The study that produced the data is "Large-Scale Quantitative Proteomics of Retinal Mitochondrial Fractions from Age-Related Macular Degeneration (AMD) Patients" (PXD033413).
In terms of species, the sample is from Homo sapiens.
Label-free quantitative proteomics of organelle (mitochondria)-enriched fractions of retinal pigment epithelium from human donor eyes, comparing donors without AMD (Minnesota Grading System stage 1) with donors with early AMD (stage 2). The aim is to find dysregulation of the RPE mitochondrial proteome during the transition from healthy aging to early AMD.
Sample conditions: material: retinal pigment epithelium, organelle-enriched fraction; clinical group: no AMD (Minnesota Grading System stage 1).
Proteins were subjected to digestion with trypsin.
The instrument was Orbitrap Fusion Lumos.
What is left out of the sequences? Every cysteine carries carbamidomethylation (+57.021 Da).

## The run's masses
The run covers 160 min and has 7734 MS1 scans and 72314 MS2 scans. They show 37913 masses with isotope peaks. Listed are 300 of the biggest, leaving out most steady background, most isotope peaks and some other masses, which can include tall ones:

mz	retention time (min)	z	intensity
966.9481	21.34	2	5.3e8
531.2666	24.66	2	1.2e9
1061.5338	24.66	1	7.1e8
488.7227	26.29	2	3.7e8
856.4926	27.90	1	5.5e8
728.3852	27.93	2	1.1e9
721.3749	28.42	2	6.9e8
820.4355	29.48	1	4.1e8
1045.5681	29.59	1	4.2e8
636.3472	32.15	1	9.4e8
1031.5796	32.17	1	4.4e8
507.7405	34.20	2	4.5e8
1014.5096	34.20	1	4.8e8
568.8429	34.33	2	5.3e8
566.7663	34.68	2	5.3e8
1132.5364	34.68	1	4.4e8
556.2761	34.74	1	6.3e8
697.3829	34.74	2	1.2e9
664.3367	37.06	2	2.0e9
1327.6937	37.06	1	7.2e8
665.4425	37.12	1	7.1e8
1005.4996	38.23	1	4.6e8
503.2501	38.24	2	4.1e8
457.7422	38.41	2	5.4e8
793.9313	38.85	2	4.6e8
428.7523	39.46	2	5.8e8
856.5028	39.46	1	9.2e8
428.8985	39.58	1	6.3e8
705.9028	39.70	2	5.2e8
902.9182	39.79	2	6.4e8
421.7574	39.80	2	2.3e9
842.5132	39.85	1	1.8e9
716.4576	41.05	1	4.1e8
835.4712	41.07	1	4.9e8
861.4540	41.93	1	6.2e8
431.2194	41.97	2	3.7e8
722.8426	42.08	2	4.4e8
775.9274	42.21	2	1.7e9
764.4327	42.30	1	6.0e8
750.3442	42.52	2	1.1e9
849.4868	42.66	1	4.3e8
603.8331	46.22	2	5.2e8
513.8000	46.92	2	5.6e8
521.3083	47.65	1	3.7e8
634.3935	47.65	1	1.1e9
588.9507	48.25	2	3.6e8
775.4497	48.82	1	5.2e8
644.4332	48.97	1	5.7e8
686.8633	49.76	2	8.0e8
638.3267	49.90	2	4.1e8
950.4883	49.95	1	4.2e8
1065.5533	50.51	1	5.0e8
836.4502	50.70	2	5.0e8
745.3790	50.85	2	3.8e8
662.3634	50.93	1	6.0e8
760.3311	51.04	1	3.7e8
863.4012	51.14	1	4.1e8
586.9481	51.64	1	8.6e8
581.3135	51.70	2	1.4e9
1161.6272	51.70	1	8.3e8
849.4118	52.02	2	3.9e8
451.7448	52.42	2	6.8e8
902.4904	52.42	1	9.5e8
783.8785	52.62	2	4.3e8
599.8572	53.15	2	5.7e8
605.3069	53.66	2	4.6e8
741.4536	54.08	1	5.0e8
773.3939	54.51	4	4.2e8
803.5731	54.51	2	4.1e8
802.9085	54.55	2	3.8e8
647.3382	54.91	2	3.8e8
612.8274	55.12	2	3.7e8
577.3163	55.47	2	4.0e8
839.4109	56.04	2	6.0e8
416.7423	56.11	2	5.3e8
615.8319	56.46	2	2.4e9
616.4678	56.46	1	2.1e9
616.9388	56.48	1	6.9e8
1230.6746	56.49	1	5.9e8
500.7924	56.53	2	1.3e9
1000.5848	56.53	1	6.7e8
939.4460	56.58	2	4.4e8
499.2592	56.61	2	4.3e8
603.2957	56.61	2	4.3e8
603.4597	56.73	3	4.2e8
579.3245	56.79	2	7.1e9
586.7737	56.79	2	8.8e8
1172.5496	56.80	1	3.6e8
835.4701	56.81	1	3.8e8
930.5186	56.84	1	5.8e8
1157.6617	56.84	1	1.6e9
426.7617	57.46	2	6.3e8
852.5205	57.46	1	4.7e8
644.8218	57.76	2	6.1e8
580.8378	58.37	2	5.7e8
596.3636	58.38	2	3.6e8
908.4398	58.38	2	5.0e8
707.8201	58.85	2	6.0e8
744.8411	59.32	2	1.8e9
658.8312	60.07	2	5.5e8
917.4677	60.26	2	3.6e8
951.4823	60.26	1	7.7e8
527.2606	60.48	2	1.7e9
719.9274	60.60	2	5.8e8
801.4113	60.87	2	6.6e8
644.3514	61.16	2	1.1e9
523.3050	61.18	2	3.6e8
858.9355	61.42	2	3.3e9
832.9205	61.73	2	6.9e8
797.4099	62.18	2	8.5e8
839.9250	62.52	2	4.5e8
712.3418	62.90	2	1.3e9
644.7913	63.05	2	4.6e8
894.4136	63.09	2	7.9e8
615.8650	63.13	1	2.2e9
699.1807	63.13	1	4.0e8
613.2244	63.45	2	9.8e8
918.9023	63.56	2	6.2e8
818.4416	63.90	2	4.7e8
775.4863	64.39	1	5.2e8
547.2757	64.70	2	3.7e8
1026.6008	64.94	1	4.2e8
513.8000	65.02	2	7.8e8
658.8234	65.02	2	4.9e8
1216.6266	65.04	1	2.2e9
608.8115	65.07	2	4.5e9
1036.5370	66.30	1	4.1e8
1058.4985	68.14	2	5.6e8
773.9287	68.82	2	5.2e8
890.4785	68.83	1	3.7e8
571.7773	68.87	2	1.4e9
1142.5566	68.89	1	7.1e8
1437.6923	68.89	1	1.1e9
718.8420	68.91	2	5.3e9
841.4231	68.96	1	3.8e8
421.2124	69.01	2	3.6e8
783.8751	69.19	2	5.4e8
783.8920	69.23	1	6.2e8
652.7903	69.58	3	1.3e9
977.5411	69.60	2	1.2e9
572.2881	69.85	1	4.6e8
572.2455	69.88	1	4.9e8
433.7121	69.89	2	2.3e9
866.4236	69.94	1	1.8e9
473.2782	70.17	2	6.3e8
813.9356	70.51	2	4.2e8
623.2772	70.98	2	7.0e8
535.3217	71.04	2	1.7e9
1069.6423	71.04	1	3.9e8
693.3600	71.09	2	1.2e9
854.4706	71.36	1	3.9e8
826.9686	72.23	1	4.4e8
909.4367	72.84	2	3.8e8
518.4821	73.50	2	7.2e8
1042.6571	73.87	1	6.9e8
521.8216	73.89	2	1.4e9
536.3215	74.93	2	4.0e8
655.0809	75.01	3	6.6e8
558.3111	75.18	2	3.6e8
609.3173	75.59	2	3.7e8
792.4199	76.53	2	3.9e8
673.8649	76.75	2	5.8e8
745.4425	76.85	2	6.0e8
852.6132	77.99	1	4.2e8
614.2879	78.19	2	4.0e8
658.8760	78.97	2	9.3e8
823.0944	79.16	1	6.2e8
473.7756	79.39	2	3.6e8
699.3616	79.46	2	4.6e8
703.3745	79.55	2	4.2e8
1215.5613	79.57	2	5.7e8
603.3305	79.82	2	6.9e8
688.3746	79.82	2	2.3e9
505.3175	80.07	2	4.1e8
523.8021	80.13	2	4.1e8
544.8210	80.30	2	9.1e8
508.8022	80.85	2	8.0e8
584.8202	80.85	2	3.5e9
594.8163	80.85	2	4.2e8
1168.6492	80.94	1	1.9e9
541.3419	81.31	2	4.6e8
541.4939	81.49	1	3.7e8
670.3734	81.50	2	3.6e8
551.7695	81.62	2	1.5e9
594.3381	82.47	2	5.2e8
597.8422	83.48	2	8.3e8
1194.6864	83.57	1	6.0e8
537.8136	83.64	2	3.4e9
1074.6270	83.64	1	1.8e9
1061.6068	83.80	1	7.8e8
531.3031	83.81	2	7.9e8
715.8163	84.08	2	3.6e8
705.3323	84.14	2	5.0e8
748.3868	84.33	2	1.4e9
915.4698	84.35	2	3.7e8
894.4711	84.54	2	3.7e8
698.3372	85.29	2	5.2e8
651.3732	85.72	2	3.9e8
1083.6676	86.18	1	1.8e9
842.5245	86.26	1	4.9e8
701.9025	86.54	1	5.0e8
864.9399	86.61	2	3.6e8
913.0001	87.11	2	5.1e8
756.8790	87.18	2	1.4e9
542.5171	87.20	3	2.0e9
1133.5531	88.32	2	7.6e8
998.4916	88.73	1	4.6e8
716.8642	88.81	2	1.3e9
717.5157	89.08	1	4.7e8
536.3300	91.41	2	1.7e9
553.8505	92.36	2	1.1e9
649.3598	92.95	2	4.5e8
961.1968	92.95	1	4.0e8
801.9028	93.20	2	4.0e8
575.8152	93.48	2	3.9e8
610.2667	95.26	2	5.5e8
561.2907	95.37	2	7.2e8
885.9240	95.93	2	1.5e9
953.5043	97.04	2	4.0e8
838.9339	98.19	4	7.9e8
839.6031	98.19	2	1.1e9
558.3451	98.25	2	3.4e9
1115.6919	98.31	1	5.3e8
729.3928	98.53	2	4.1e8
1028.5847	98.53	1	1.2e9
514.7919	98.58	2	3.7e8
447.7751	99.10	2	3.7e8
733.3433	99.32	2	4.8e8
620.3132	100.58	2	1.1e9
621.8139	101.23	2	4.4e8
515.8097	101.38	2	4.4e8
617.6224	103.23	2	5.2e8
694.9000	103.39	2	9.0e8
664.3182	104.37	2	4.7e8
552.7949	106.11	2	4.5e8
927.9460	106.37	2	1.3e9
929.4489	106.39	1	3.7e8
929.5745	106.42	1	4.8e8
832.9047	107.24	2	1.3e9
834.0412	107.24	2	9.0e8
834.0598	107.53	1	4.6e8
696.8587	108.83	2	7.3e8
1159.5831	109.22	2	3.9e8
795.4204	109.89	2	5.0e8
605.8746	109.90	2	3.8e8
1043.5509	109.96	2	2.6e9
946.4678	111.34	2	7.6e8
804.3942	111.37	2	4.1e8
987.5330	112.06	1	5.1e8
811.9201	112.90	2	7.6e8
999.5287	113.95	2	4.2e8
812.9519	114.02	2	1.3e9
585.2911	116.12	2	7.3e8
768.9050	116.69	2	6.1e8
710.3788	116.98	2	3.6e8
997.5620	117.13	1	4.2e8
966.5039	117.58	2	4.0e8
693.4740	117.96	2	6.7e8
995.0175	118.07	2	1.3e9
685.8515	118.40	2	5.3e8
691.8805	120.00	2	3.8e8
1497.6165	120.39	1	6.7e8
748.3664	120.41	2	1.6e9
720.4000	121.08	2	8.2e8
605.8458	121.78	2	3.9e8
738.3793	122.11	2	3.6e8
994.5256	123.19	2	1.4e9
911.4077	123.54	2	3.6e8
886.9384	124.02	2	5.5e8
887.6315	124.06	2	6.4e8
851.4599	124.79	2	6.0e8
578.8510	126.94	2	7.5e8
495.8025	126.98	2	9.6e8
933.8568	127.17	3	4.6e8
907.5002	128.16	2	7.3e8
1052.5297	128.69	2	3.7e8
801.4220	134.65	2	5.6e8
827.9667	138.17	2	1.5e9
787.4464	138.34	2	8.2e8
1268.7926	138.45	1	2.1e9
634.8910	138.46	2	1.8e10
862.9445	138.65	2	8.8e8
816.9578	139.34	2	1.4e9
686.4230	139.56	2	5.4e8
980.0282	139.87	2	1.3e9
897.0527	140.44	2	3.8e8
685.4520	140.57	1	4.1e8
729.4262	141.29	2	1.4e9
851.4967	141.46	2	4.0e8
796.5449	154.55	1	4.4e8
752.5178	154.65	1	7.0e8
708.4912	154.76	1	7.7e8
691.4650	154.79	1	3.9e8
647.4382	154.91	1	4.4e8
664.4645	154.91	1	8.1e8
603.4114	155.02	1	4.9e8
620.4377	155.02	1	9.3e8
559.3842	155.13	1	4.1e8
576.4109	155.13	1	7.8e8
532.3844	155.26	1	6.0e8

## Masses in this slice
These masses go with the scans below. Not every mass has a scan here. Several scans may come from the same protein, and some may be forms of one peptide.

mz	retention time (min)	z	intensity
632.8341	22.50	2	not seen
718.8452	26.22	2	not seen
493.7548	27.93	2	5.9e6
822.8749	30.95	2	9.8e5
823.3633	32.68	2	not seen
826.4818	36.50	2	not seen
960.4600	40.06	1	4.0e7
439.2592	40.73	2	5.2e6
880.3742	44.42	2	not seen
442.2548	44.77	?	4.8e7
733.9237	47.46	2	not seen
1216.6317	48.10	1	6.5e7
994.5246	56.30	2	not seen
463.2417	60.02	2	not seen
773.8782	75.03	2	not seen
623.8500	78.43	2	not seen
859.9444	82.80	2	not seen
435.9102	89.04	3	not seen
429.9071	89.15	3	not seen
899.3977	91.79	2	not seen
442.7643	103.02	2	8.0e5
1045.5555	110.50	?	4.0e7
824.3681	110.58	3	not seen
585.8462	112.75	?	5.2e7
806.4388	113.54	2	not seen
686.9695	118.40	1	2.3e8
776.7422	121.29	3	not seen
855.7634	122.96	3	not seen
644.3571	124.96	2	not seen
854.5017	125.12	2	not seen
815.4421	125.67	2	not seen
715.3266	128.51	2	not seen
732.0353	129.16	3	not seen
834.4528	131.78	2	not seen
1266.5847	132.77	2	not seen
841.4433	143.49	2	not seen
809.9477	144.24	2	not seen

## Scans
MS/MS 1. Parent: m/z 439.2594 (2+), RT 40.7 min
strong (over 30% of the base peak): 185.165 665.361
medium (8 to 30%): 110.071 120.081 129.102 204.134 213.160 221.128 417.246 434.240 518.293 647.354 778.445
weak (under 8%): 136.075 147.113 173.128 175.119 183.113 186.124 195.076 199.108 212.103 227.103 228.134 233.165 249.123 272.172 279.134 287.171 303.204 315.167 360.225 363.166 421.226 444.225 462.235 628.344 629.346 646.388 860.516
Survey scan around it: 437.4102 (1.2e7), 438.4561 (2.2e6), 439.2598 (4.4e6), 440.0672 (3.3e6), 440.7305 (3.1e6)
Match: VIFTGGVGK (prob. 99%)
Source protein: Choline/ethanolaminephosphotransferase 1 (CEPT1, Q9Y6K0)
Fragment assignments: {"imm F": 120.08, "y1-H2O": 129.10, "y1": 147.11, "a2": 185.17, "y2-H2O": 186.12, "y2": 204.13, "b2": 213.16, "internal-FT-CO": 221.13, "internal-FT": 249.12, "y3": 303.20, "internal-TGGV": 315.17, "b3": 360.23, "internal-FTGG": 363.17, "y5": 417.25, "b5": 518.29, "y7-H2O": 647.35, "y7": 665.36, "y8": 778.45}

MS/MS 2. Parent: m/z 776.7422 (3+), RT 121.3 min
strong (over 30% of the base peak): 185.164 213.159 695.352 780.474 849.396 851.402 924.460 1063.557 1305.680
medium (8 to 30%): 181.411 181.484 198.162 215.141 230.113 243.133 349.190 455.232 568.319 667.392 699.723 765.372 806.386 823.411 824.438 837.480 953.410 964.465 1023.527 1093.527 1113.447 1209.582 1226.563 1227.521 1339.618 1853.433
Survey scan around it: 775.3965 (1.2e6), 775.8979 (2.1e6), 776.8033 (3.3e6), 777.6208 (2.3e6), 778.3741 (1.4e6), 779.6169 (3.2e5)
Match: VIGFHILGPNAGEVTQGFAAAMK (prob. 90%)
Source protein: Thioredoxin reductase 3 (TXNRD3, Q86VQ6)
Fragment assignments: {"a2": 185.16, "b2": 213.16, "internal-TQ": 230.11, "y3": 349.19, "b6": 667.39, "y7": 695.35, "b7": 780.47, "y8-NH3": 806.39, "y8": 823.41, "y9": 924.46, "y10": 1023.53, "y12": 1209.58, "b13": 1305.68}

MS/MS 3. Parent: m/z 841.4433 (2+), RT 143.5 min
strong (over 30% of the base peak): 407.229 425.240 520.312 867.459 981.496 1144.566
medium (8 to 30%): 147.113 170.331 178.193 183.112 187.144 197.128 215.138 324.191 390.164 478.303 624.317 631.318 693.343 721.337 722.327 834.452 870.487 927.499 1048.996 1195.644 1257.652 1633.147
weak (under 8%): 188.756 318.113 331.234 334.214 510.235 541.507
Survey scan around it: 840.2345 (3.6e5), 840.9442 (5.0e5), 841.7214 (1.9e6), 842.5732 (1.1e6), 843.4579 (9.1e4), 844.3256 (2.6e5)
Match: [-17.0265]-QVLTLYNPYEFALK (prob. 99%)
Source protein: Motile sperm domain-containing protein 1 (MOSPD1, Q9UJG1)
Fragment assignments: {"y1": 147.11, "a2": 183.11, "internal-LT-CO": 187.14, "internal-LT-H2O": 197.13, "internal-LT": 215.14, "b3": 324.19, "y3": 331.23, "internal-PYE": 390.16, "b4-H2O": 407.23, "b4": 425.24, "y4": 478.30, "b5-H2O": 520.31, "y7": 867.46, "y8": 981.50, "y9": 1144.57, "y10": 1257.65}

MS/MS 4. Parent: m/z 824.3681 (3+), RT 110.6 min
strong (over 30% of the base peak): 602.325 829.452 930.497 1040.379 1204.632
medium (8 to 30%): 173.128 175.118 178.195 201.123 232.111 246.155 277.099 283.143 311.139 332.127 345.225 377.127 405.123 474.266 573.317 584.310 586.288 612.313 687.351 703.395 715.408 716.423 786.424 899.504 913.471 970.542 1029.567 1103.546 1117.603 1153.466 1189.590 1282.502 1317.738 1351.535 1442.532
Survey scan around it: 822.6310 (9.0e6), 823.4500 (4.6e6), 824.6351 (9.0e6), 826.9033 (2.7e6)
Match: CN[-17.0265]FYDNKDLECVTNLQEVAR (prob. 60%) / CNFYDN[-17.0265]KDLECVTNLQEVAR (prob. 10%) / other (prob. 30%)
Same sequence; the site is what is uncertain.
Source protein: Lysosomal protective protein (CTSA, P10619), if the peptide is right
Fragment assignments for the leading candidate: {"internal-VT-CO": 173.13, "y1": 175.12, "internal-VT": 201.12, "y2": 246.16, "internal-FY-CO": 283.14, "internal-FY": 311.14, "y3": 345.23, "a3": 377.13, "b3": 405.12, "y4": 474.27, "y5-H2O": 584.31, "y5": 602.33, "y6": 715.41, "y7": 829.45, "y8-NH3": 913.47, "y8": 930.50, "y9": 1029.57, "b8": 1040.38, "b9": 1153.47, "y10": 1189.59, "b10": 1282.50, "b11": 1442.53}

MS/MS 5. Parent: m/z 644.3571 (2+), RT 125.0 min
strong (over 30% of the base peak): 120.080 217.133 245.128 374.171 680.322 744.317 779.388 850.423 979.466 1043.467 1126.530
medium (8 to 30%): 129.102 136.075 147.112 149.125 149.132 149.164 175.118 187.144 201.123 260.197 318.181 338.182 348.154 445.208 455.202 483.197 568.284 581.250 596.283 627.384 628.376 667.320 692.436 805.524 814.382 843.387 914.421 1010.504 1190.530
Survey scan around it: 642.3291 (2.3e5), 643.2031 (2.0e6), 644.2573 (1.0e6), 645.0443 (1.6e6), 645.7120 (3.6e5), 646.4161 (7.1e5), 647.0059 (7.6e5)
Match: EFS[-18.0106]HIAFLTIK (prob. 60%) / E[-18.0106]FSHIAFLTIK (prob. 25%) / other (prob. 15%)
Same sequence; the site is what is uncertain.
Source protein: Lysosomal protective protein (CTSA, P10619)
Fragment assignments for the leading candidate: {"imm F": 120.08, "y1-H2O": 129.10, "y1": 147.11, "y2": 260.20, "a4": 455.20, "b4": 483.20, "a5": 568.28, "b5": 596.28, "b6": 667.32, "y6": 692.44, "y7": 805.52, "b7": 814.38, "b9-H2O": 1010.50}

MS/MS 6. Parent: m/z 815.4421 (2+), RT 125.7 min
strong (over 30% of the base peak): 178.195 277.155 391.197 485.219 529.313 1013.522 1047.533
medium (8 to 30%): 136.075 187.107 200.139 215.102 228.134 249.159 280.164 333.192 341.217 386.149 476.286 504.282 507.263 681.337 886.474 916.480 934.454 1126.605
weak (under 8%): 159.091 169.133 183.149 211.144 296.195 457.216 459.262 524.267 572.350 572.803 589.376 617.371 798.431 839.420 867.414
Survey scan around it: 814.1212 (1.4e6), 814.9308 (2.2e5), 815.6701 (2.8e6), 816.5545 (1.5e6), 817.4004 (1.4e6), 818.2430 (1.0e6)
Match: YLNILPCQVPVWK (prob. 99%)
Source protein: GATOR2 complex protein WDR59 (WDR59, Q6PJI9)
Fragment assignments: {"imm Y": 136.08, "imm W": 159.09, "internal-LP-CO": 183.15, "internal-LN-CO": 200.14, "internal-LP": 211.14, "internal-LN": 228.13, "a2": 249.16, "b2": 277.16, "internal-VPV": 296.20, "y2": 333.19, "internal-LNI": 341.22, "internal-PCQ": 386.15, "b3": 391.20, "a4": 476.29, "internal-PCQV": 485.22, "b4": 504.28, "y8++": 507.26, "y4": 529.31, "b5": 617.37, "internal-PCQVPV": 681.34, "y8": 1013.52, "y9": 1126.61}

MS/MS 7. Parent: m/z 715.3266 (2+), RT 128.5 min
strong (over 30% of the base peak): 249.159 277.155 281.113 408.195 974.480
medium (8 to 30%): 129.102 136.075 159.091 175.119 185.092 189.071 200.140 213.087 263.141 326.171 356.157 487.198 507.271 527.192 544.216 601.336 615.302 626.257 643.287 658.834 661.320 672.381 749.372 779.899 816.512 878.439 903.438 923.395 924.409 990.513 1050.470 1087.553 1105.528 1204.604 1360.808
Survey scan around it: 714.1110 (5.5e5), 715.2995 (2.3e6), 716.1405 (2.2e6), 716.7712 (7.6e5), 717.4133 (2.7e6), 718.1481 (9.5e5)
Match: YIMVPSGNMGVFD (prob. 85%) / other (prob. 15%)
Source protein: Protein cornichon homolog 4 (CNIH4, Q9P003)
Fragment assignments: {"imm Y": 136.08, "a2": 249.16, "b2": 277.16, "y2": 281.11, "internal-PSGN": 356.16, "b3": 408.20, "internal-PSGNM": 487.20, "internal-PSGNMG": 544.22, "y9": 923.40, "b10": 1050.47}

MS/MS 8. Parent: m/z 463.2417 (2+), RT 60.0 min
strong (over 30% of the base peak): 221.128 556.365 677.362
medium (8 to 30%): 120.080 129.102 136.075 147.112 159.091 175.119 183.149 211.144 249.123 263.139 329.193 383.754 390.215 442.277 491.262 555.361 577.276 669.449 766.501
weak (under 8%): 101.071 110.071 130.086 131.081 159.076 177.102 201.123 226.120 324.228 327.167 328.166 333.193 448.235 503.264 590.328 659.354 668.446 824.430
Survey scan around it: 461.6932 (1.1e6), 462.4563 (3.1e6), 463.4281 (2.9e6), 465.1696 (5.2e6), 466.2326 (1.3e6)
Match: TFSVTGWK (prob. 99%)
Source protein: Kynurenine--oxoglutarate transaminase 3 (KYAT3, Q6YP21)
Fragment assignments: {"imm F": 120.08, "y1-H2O": 129.10, "y1-NH3": 130.09, "y1": 147.11, "imm W": 159.09, "internal-VT": 201.12, "a2": 221.13, "b2": 249.12, "y2": 333.19, "y3": 390.22, "y4": 491.26, "y5": 590.33, "y6-H2O": 659.35, "y6": 677.36, "y7": 824.43}
Another precursor seems to contribute: SAPLLLPGR (2+), giving b2 159.08, y1 175.12, y3 329.19, y4 442.28, y5 555.36, y6 668.45

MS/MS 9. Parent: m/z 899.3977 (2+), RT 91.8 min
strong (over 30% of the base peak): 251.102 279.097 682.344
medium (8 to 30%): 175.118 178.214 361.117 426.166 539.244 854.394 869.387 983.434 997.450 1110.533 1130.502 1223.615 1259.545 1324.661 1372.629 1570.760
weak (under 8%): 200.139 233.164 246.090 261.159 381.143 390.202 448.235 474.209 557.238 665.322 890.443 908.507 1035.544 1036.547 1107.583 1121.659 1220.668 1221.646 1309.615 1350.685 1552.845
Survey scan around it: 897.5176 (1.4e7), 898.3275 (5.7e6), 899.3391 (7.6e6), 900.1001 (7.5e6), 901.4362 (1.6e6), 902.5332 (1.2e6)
Match: DYFLEFEGDPHCLR (prob. 99%)
Source protein: Guanine nucleotide-binding protein subunit alpha-13 (GNA13, Q14344)
Fragment assignments: {"y1": 175.12, "internal-FL-CO": 233.16, "a2": 251.10, "internal-FL": 261.16, "b2": 279.10, "internal-FLE": 390.20, "b3": 426.17, "y3": 448.24, "b4": 539.24, "y9-NH3++": 557.24, "y5-NH3": 665.32, "y5": 682.34, "y7": 854.39, "y8": 983.43, "y9": 1130.50, "y10": 1259.55, "y11": 1372.63}

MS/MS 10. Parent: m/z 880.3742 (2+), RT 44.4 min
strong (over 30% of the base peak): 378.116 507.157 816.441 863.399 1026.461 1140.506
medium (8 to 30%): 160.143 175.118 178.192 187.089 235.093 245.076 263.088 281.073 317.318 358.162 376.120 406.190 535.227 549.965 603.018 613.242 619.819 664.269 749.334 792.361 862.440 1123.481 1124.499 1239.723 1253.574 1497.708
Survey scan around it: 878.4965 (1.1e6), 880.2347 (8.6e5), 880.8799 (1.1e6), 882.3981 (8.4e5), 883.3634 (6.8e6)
Match: MMDEINYAKEEACR (prob. 99%)
Source protein: Stromal interaction molecule 2 (STIM2, Q9P246)
Fragment assignments: {"y1": 175.12, "a2": 235.09, "b2-H2O": 245.08, "b2": 263.09, "internal-DEI": 358.16, "b3": 378.12, "y3": 406.19, "b4": 507.16, "y4": 535.23, "y5": 664.27, "y12++": 749.33, "y6": 792.36, "y7": 863.40, "y8": 1026.46, "y9-NH3": 1123.48, "y9": 1140.51, "y10": 1253.57}

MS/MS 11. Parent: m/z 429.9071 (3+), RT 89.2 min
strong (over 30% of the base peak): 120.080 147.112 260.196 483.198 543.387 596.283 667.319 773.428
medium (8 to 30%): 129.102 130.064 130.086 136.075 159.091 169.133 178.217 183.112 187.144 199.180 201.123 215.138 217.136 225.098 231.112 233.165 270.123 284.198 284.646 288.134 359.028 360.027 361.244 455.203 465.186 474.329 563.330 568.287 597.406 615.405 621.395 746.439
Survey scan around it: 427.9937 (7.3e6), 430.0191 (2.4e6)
Match: [-18.0106]-EFSHIAFLTIK (prob. 75%) / other (prob. 25%)
Source protein: Lysosomal protective protein (CTSA, P10619), if the peptide is right
Fragment assignments: {"imm F": 120.08, "y1-H2O": 129.10, "y1-NH3": 130.09, "y1": 147.11, "internal-LT-CO": 187.14, "internal-LT": 215.14, "internal-SH": 225.10, "a2": 231.11, "y2": 260.20, "y3": 361.24, "a4": 455.20, "b4-H2O": 465.19, "y4": 474.33, "b4": 483.20, "a5": 568.29, "b5": 596.28, "y5": 621.40, "b6": 667.32}

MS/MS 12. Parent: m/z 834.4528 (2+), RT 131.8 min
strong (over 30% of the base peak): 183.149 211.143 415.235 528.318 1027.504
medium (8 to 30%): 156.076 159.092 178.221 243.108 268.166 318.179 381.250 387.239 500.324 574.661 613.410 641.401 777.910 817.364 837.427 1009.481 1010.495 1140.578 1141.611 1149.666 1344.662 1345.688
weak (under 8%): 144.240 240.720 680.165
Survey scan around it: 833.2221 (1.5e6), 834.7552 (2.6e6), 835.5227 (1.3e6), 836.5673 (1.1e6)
Match: IPIGFIPLGETSSLSH (prob. 99%)
Source protein: Acylglycerol kinase, mitochondrial (AGK, Q53H12)
Fragment assignments: {"y1": 156.08, "a2": 183.15, "b2": 211.14, "y2": 243.11, "internal-PIG": 268.17, "internal-IGF": 318.18, "b4": 381.25, "internal-PIGF": 415.24, "a5": 500.32, "b5": 528.32, "b6": 641.40, "y15++": 777.91, "y8": 817.36, "y10-H2O": 1009.48, "y10": 1027.50, "y11": 1140.58, "y13": 1344.66}

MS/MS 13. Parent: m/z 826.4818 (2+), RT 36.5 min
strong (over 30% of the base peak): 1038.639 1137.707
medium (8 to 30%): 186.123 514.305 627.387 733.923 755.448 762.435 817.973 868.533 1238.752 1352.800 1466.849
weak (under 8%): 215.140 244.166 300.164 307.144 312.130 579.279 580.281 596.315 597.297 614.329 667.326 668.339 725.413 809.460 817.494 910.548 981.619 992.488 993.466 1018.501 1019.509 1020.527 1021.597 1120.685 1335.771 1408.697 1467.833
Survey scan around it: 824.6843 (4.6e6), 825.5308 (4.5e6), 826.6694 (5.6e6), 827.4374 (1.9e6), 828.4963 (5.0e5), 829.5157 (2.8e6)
Match: GKNNTVGLIQLNRPK (prob. 99%)
Source protein: Enoyl-CoA hydratase, mitochondrial (ECHS1, P30084)
Fragment assignments: {"b2": 186.12, "y2": 244.17, "b3": 300.16, "y4": 514.31, "b6-H2O": 596.32, "b6-NH3": 597.30, "b6": 614.33, "y5": 627.39, "y13-NH3++": 725.41, "y13++": 733.92, "y6": 755.45, "p-NH3++": 817.97, "y7": 868.53, "y8": 981.62, "y9-NH3": 1021.60, "y9": 1038.64, "y10-NH3": 1120.69, "y10": 1137.71, "y11": 1238.75, "y12-NH3": 1335.77, "y12": 1352.80, "y13": 1466.85}

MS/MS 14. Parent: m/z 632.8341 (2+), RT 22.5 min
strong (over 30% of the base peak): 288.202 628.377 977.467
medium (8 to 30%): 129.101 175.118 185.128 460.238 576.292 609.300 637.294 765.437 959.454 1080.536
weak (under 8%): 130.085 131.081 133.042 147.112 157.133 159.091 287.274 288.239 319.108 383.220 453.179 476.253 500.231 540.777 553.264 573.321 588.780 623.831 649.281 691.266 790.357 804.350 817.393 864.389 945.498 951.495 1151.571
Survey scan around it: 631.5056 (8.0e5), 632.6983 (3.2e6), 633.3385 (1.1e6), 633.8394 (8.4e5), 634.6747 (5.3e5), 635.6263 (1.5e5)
Match: IAEGEHPKDIR (prob. 99%)
Source protein: Dolichyl-diphosphooligosaccharide--protein glycosyltransferase subunit STT3B (STT3B, Q8TCJ2)
Fragment assignments: {"a2": 157.13, "y1": 175.12, "b2": 185.13, "y2": 288.20, "y6++": 383.22, "y8++": 476.25, "b5": 500.23, "y9++": 540.78, "y10++": 576.29, "a6": 609.30, "p-H2O++": 623.83, "y5": 628.38, "b6": 637.29, "y6": 765.44, "y8": 951.50, "b9-H2O": 959.45, "b9": 977.47, "y9": 1080.54, "y10": 1151.57}

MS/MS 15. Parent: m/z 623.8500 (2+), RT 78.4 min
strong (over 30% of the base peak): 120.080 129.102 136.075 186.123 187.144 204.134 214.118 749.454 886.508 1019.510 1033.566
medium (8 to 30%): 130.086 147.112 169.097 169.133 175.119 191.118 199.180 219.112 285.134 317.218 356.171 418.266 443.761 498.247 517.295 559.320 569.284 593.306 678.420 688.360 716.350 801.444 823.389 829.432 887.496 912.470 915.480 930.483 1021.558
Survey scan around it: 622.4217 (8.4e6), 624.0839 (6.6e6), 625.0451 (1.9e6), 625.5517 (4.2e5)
Match: NVFHAFITIGK (prob. 99%)
Source protein: Solute carrier family 25 member 35 (SLC25A35, Q3KQZ1)
Fragment assignments: {"imm F": 120.08, "y1-H2O": 129.10, "y1-NH3": 130.09, "y1": 147.11, "a2": 186.12, "internal-AF-CO": 191.12, "y2": 204.13, "b2": 214.12, "internal-AF": 219.11, "internal-FH": 285.13, "y3": 317.22, "internal-FHA": 356.17, "y4": 418.27, "y8++": 443.76, "b4": 498.25, "y9++": 517.30, "b5": 569.28, "y6": 678.42, "a6": 688.36, "b6": 716.35, "y7": 749.45, "a7": 801.44, "b7": 829.43, "y8": 886.51, "b8-H2O": 912.47, "b8": 930.48}

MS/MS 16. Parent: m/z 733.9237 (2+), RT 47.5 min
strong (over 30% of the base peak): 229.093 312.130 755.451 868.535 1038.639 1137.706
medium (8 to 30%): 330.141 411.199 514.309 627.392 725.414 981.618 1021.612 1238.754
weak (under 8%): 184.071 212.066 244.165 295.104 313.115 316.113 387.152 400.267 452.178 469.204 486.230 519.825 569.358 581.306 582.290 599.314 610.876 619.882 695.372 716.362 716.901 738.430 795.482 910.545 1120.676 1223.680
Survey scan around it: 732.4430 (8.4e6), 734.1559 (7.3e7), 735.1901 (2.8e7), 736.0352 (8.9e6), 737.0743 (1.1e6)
Against scan 13, this peptide measures about 185.12 Da lighter. Shared peaks include that scan's y4, y5, y6, y7, y8, y9, y10 and y11.
Match: NNTVGLIQLNRPK (prob. 99%)
Source protein: Enoyl-CoA hydratase, mitochondrial (ECHS1, P30084)
Fragment assignments: {"b2-NH3": 212.07, "b2": 229.09, "y2": 244.17, "b3-H2O": 312.13, "b3-NH3": 313.12, "b3": 330.14, "y3": 400.27, "b4-H2O": 411.20, "b5-NH3": 469.20, "b5": 486.23, "y4": 514.31, "y9++": 519.83, "y10++": 569.36, "b6-H2O": 581.31, "b6-NH3": 582.29, "b6": 599.31, "y11-H2O++": 610.88, "y11++": 619.88, "y5": 627.39, "b7-NH3": 695.37, "p-NH3++": 725.41, "y6-NH3": 738.43, "y6": 755.45, "y7": 868.54, "y8": 981.62, "y9-NH3": 1021.61, "y9": 1038.64, "y10-NH3": 1120.68, "y10": 1137.71, "b11": 1223.68, "y11": 1238.75}

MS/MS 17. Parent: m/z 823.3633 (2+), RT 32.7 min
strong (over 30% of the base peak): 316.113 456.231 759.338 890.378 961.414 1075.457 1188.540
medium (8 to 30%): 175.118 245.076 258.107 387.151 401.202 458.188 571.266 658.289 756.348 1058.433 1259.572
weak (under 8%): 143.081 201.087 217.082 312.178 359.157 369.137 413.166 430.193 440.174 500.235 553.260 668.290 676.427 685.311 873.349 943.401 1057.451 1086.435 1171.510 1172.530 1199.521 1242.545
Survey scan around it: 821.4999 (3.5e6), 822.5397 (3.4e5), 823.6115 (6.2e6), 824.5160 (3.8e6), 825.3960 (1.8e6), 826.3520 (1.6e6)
Match: AADEALNAMTSN[+0.9840]GSHR (prob. 99%)
Source protein: Stromal interaction molecule 1 (STIM1, Q13586)
Fragment assignments: {"b2": 143.08, "y1": 175.12, "internal-EA": 201.09, "internal-DE-CO": 217.08, "internal-DE": 245.08, "b3": 258.11, "y2": 312.18, "internal-ADE": 316.11, "a4": 359.16, "b4-H2O": 369.14, "b4": 387.15, "a5": 430.19, "b5-H2O": 440.17, "y4": 456.23, "b5": 458.19, "b6-H2O": 553.26, "b6": 571.27, "y6": 658.29, "b7-NH3": 668.29, "b7": 685.31, "b8": 756.35, "y7": 759.34, "y8-NH3": 873.35, "y8": 890.38, "y9-H2O": 943.40, "y9": 961.41, "b11-H2O": 1057.45, "b11-NH3": 1058.43, "y11-NH3": 1171.51, "y11": 1188.54, "y12-NH3": 1242.55, "y12": 1259.57}

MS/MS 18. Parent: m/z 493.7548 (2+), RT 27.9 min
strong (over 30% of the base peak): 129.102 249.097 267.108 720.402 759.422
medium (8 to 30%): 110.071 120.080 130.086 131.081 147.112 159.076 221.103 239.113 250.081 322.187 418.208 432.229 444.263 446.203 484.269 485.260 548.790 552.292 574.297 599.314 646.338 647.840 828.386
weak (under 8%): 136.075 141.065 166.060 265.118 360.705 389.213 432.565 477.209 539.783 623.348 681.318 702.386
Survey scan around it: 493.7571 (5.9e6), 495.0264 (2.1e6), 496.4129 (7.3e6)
Match: no confident match

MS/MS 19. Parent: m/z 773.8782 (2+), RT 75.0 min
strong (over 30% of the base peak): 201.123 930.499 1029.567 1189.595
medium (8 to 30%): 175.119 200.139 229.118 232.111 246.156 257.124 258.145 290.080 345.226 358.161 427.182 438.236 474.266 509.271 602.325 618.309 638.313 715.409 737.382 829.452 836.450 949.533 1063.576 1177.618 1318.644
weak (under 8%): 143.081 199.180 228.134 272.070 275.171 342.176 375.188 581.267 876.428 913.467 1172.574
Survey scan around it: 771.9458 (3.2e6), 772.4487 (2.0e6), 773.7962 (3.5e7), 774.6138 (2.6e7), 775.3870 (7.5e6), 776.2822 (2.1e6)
Match: DLECVTNLQEVAR (prob. 99%)
Source protein: Lysosomal protective protein (CTSA, P10619)
Fragment assignments: {"y1": 175.12, "internal-NL-CO": 200.14, "a2": 201.12, "internal-NL": 228.13, "b2": 229.12, "y2": 246.16, "internal-EC-H2O": 272.07, "internal-EC": 290.08, "y3": 345.23, "b3": 358.16, "y4": 474.27, "y5": 602.33, "y6": 715.41, "y7": 829.45, "y8-NH3": 913.47, "y8": 930.50, "y9": 1029.57, "y10-NH3": 1172.57, "y10": 1189.60, "y11": 1318.64}
Another precursor seems to contribute: AANLNNLVVEAYQK (2+), giving b2 143.08, b3 257.12, y2 275.17, y3 438.24, y4 509.27, y5 638.31, y6 737.38, y7 836.45, y8 949.53, y9 1063.58, y10 1177.62

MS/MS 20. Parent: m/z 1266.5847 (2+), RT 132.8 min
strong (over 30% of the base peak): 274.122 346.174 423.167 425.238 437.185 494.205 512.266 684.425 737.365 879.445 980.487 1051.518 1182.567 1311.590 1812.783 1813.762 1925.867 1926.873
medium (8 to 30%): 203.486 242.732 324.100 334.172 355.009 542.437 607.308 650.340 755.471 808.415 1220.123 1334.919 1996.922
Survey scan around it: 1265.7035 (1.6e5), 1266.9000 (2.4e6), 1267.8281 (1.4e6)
Match: LCYVALD[-18.0106]FEQEMATAASSSSLEK (prob. 75%) / LCYVALDFE[-18.0106]QEMATAASSSSLEK (prob. 10%) / other (prob. 15%)
Same sequence; the site is what is uncertain.
Source protein: Actin, cytoplasmic 1 (ACTB, P60709) (or a close relative)
Fragment assignments for the leading candidate: {"b2": 274.12, "internal-CY": 324.10, "internal-CYV": 423.17, "b3": 437.19, "internal-CYVA": 494.21, "y6": 650.34, "y7": 737.37, "y8": 808.42, "y9": 879.45, "y10": 980.49, "y11": 1051.52, "y12": 1182.57, "y13": 1311.59, "y17": 1812.78, "y18": 1925.87, "y18 iso1": 1926.87, "y19": 1996.92}

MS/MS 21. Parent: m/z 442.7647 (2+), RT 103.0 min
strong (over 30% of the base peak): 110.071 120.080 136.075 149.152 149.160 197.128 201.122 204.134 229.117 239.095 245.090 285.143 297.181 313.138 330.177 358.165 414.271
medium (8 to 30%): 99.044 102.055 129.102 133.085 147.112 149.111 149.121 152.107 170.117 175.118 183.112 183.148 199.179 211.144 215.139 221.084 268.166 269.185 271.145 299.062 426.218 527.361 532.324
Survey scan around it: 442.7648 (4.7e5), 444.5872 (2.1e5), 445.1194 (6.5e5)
Match: no confident match

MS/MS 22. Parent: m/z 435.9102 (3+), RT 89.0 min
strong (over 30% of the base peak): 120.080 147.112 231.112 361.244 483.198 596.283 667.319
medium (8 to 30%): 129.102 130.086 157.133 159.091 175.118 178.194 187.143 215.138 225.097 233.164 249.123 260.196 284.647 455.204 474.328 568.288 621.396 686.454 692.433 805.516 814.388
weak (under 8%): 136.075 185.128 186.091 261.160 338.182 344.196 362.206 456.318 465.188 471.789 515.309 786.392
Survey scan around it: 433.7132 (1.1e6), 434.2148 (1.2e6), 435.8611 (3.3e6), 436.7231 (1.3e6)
Match: EFSHIAFLTIK (prob. 99%)
Source protein: Lysosomal protective protein (CTSA, P10619)
Fragment assignments: {"imm F": 120.08, "y1-H2O": 129.10, "y1-NH3": 130.09, "y1": 147.11, "internal-IA-CO": 157.13, "internal-IA": 185.13, "internal-LT-CO": 187.14, "internal-LT": 215.14, "internal-SH": 225.10, "internal-FL-CO": 233.16, "a2": 249.12, "y2": 260.20, "internal-FL": 261.16, "internal-SHI": 338.18, "internal-FLT-H2O": 344.20, "y3": 361.24, "internal-FLT": 362.21, "y4-H2O": 456.32, "y8++": 471.79, "y4": 474.33, "b4-H2O": 483.20, "y9++": 515.31, "b5-H2O": 596.28, "y5": 621.40, "b6-H2O": 667.32, "y6": 692.43, "y7": 805.52, "b7-H2O": 814.39}

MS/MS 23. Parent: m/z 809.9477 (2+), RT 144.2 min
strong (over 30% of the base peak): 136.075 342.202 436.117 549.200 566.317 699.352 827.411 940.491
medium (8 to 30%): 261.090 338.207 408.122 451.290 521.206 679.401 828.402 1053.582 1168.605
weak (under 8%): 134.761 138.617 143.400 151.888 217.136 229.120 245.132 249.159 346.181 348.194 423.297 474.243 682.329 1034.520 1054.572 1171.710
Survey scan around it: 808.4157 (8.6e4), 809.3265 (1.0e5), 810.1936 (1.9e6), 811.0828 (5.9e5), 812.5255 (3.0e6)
Match: [-17.0265]-QLLLDILQPQQNGR (prob. 99%)
Source protein: Phosphorylase b kinase regulatory subunit beta (PHKB, Q93100)
Fragment assignments: {"internal-LD": 229.12, "b3": 338.21, "internal-LLD": 342.20, "y3": 346.18, "a4": 423.30, "b4": 451.29, "y4": 474.24, "b5": 566.32, "b6": 679.40, "y6-NH3": 682.33, "y6": 699.35, "y7": 827.41, "y8": 940.49, "y9": 1053.58, "y10": 1168.61}

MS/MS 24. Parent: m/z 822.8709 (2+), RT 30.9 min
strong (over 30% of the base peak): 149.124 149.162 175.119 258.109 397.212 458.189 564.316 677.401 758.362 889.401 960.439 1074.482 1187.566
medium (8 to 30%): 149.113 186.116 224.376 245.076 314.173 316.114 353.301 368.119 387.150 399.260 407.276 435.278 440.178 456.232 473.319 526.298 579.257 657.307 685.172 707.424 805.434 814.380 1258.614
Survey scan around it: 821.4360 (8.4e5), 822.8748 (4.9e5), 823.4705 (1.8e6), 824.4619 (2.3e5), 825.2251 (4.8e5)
Compared with scan 17, this peptide measures about 0.98 Da lighter. Recurring here: scan 17's b3, b4, b5, y1 and y4. Moved by the same mass: scan 17's y6 to 657.31, y7 to 758.36, y8 to 889.40, y9 to 960.44, y11 to 1187.57.
Match: AADEALNAMTSNGSHR (prob. 99%)
Source protein: Stromal interaction molecule 1 (STIM1, Q13586)
Fragment assignments: {"y1": 175.12, "internal-DE": 245.08, "b3": 258.11, "internal-EAL": 314.17, "internal-ADE": 316.11, "b4": 387.15, "b5-H2O": 440.18, "y4": 456.23, "b5": 458.19, "y6": 657.31, "y7": 758.36, "p-NH3++": 814.38, "y8": 889.40, "y9": 960.44, "y10": 1074.48, "y11": 1187.57, "y12": 1258.61}

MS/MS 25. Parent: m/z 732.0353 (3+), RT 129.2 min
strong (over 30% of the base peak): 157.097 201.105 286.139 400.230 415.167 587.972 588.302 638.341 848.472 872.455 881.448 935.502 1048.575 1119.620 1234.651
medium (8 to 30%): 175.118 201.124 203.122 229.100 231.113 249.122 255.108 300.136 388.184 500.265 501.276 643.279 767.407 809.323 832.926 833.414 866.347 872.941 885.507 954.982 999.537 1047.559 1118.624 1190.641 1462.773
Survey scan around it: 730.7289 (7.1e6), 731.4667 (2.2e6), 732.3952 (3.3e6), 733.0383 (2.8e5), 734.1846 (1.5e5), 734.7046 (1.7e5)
Match: GVEFPMADLDALSPIHTPQR (prob. 99%)
Source protein: TOM1-like protein 2 (TOM1L2, Q6ZVM7)
Fragment assignments: {"b2": 157.10, "y1": 175.12, "internal-PM-CO": 201.11, "internal-LS": 201.12, "internal-PM": 229.10, "b3": 286.14, "internal-PMA": 300.14, "y3": 400.23, "y4": 501.28, "y5": 638.34, "y14++": 767.41, "y15++": 832.93, "y7": 848.47, "y16-NH3++": 872.94, "y16++": 881.45, "y8": 935.50, "y17++": 954.98, "y10": 1119.62, "y11": 1234.65, "y13": 1462.77}

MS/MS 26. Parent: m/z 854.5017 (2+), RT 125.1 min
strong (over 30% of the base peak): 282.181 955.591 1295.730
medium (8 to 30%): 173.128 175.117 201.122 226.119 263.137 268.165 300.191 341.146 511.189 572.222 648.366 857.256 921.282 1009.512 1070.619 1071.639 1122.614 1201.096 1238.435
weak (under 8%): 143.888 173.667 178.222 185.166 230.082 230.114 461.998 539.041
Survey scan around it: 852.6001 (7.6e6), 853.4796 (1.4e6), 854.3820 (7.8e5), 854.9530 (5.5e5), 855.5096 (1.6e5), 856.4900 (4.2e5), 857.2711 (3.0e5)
Match: LSVIPQDPVLLSGTIR (prob. 90%)
Source protein: ATP-binding cassette sub-family C member 11 (ABCC11, Q96J66)
Fragment assignments: {"a2": 173.13, "y1": 175.12, "b2": 201.12, "internal-PQ": 226.12, "b3-H2O": 282.18, "b3": 300.19, "internal-PQD": 341.15, "y12++": 648.37, "y9": 955.59, "y10": 1070.62, "y12": 1295.73}

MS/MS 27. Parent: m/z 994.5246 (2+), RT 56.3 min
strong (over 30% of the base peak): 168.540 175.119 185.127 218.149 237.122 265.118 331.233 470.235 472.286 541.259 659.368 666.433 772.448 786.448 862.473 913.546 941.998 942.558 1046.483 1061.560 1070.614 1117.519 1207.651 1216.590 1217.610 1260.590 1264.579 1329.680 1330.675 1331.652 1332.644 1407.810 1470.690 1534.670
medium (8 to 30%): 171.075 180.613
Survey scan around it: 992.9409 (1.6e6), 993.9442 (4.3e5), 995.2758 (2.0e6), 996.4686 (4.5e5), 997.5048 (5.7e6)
Match: TYTSQSIHQAVIAEQLAK (prob. 99%)
Source protein: Conserved oligomeric Golgi complex subunit 5 (COG5, Q9UP83)
Fragment assignments: {"y2": 218.15, "a2": 237.12, "b2": 265.12, "y3": 331.23, "y6": 659.37, "y7": 772.45, "y16++": 862.47, "y9": 942.56, "b9": 1046.48, "y10": 1070.61, "b10": 1117.52, "b11": 1216.59, "b12": 1329.68, "b12 iso1": 1330.68, "y13": 1407.81}

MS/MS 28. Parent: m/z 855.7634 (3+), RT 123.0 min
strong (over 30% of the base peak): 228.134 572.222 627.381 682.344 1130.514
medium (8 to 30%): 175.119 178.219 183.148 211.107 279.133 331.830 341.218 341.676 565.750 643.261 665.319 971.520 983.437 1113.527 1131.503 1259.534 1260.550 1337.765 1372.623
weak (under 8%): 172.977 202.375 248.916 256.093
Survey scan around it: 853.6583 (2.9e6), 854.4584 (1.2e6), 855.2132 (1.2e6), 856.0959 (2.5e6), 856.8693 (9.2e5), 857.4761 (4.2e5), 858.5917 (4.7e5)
Compared with scan 9, this peptide measures about 767.49 Da heavier. The peaks in common include scan 9's y1, y5, y8, y9, y10 and y11.
Match: VQIVSIKDYFLEFEGDPHCLR (prob. 90%)
Source protein: Guanine nucleotide-binding protein subunit alpha-13 (GNA13, Q14344)
Fragment assignments: {"y1": 175.12, "b2-NH3": 211.11, "b2": 228.13, "b3": 341.22, "y5++": 341.68, "y9++": 565.75, "y5-NH3": 665.32, "y5": 682.34, "y8": 983.44, "y9": 1130.51, "y10": 1259.53, "y11": 1372.62}

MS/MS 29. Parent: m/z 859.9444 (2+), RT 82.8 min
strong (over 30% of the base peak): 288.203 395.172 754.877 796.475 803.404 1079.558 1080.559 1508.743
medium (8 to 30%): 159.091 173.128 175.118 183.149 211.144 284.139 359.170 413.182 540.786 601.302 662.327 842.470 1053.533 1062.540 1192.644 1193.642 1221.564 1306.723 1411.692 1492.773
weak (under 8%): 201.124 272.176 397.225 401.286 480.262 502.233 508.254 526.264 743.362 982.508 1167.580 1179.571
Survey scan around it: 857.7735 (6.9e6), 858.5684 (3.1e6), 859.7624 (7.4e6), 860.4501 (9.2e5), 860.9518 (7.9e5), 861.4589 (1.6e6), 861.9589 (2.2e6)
Match: IPPPFNPNVAGPDDIR (prob. 99%)
Source protein: Serine/threonine-protein kinase Sgk3 (SGK3, Q96BR1)
Fragment assignments: {"y1": 175.12, "a2": 183.15, "b2": 211.14, "y2": 288.20, "internal-PFN": 359.17, "y7": 743.36, "y14++": 754.88, "y15++": 803.40, "y10": 1053.53, "y11": 1167.58, "y13": 1411.69, "y14": 1508.74}

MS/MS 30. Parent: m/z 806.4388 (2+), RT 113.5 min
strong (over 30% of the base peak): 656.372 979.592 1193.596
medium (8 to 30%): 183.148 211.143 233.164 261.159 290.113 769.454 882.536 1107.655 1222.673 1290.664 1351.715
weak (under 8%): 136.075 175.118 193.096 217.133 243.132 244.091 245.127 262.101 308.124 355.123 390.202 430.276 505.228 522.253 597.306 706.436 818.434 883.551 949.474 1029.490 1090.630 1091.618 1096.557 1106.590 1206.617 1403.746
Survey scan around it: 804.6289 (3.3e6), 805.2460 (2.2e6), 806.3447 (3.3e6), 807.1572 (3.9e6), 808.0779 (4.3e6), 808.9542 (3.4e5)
Match: FLEDQPIIPELAAR (prob. 99%)
Source protein: Anoctamin-8 (ANO8, Q9HCE9)
Fragment assignments: {"y1": 175.12, "internal-PI-CO": 183.15, "internal-PI": 211.14, "a2": 233.16, "internal-LE": 243.13, "internal-DQ": 244.09, "b2": 261.16, "b3": 390.20, "y4": 430.28, "b4": 505.23, "y6": 656.37, "y7": 769.45, "y8": 882.54, "y9": 979.59, "y10-NH3": 1090.63, "y10": 1107.66, "y11": 1222.67, "y12": 1351.72}
Another precursor seems to contribute: GYSIPFMGSDVSVVR (2+), giving b3 308.12, y8 818.43, y9 949.47, y11 1193.60

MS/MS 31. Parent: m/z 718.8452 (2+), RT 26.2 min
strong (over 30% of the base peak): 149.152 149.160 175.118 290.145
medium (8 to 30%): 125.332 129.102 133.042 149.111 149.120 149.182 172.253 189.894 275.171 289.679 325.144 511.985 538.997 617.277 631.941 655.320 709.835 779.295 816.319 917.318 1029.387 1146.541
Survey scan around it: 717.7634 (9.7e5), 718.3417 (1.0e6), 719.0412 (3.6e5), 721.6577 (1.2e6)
Match: no peptide assigned

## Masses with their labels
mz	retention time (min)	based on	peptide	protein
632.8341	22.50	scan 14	IAEGEHPKDIR	STT3B
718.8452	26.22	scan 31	unlabelled	-
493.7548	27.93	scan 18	unlabelled	-
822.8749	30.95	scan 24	AADEALNAMTSNGSHR	STIM1
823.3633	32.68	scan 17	AADEALNAMTSN[+0.9840]GSHR	STIM1
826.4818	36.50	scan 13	GKNNTVGLIQLNRPK	ECHS1
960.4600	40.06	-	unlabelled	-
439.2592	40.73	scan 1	VIFTGGVGK	CEPT1
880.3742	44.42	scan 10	MMDEINYAKEEACR	STIM2
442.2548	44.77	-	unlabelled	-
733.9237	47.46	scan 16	NNTVGLIQLNRPK	ECHS1
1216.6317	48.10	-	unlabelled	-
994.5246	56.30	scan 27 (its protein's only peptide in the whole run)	TYTSQSIHQAVIAEQLAK	COG5 (rests on one peptide)
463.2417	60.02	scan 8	TFSVTGWK	KYAT3
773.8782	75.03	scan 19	DLECVTNLQEVAR	CTSA
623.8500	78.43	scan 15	NVFHAFITIGK	SLC25A35
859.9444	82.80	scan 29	IPPPFNPNVAGPDDIR	SGK3
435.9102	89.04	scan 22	EFSHIAFLTIK	CTSA
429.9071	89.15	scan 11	[-18.0106]-EFSHIAFLTIK (uncertain)	CTSA, if the peptide is right
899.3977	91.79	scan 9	DYFLEFEGDPHCLR	GNA13
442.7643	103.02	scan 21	unlabelled	-
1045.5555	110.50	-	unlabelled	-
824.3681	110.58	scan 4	CN[-17.0265]FYDNKDLECVTNLQEVAR (uncertain)	CTSA, if the peptide is right
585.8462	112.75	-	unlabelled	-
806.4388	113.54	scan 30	FLEDQPIIPELAAR	ANO8
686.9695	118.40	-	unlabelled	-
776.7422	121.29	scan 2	VIGFHILGPNAGEVTQGFAAAMK	TXNRD3
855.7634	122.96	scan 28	VQIVSIKDYFLEFEGDPHCLR	GNA13
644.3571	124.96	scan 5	EFS[-18.0106]HIAFLTIK (site uncertain)	CTSA
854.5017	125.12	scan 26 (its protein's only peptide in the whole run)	LSVIPQDPVLLSGTIR	ABCC11 (rests on one peptide)
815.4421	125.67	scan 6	YLNILPCQVPVWK	WDR59
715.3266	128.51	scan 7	YIMVPSGNMGVFD	CNIH4
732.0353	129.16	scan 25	GVEFPMADLDALSPIHTPQR	TOM1L2
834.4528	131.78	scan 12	IPIGFIPLGETSSLSH	AGK
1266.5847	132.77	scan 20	LCYVALD[-18.0106]FEQEMATAASSSSLEK (site uncertain)	ACTB (or a close relative)
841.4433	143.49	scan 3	[-17.0265]-QVLTLYNPYEFALK	MOSPD1
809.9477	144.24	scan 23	[-17.0265]-QLLLDILQPQQNGR	PHKB

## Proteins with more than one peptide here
- Scans 5, 19 and 22: 2 peptides of Lysosomal protective protein (CTSA, P10619). These scans cover residues 253-265 and 443-453 of its 480 residues. Scans 4 and 11 may belong here too.
- Scans 9 and 28: 2 peptides of Guanine nucleotide-binding protein subunit alpha-13 (GNA13, Q14344). These scans cover residues 300-320 of its 377 residues.
- Scans 13 and 16: 2 peptides of Enoyl-CoA hydratase, mitochondrial (ECHS1, P30084). These scans cover residues 42-56 of its 290 residues.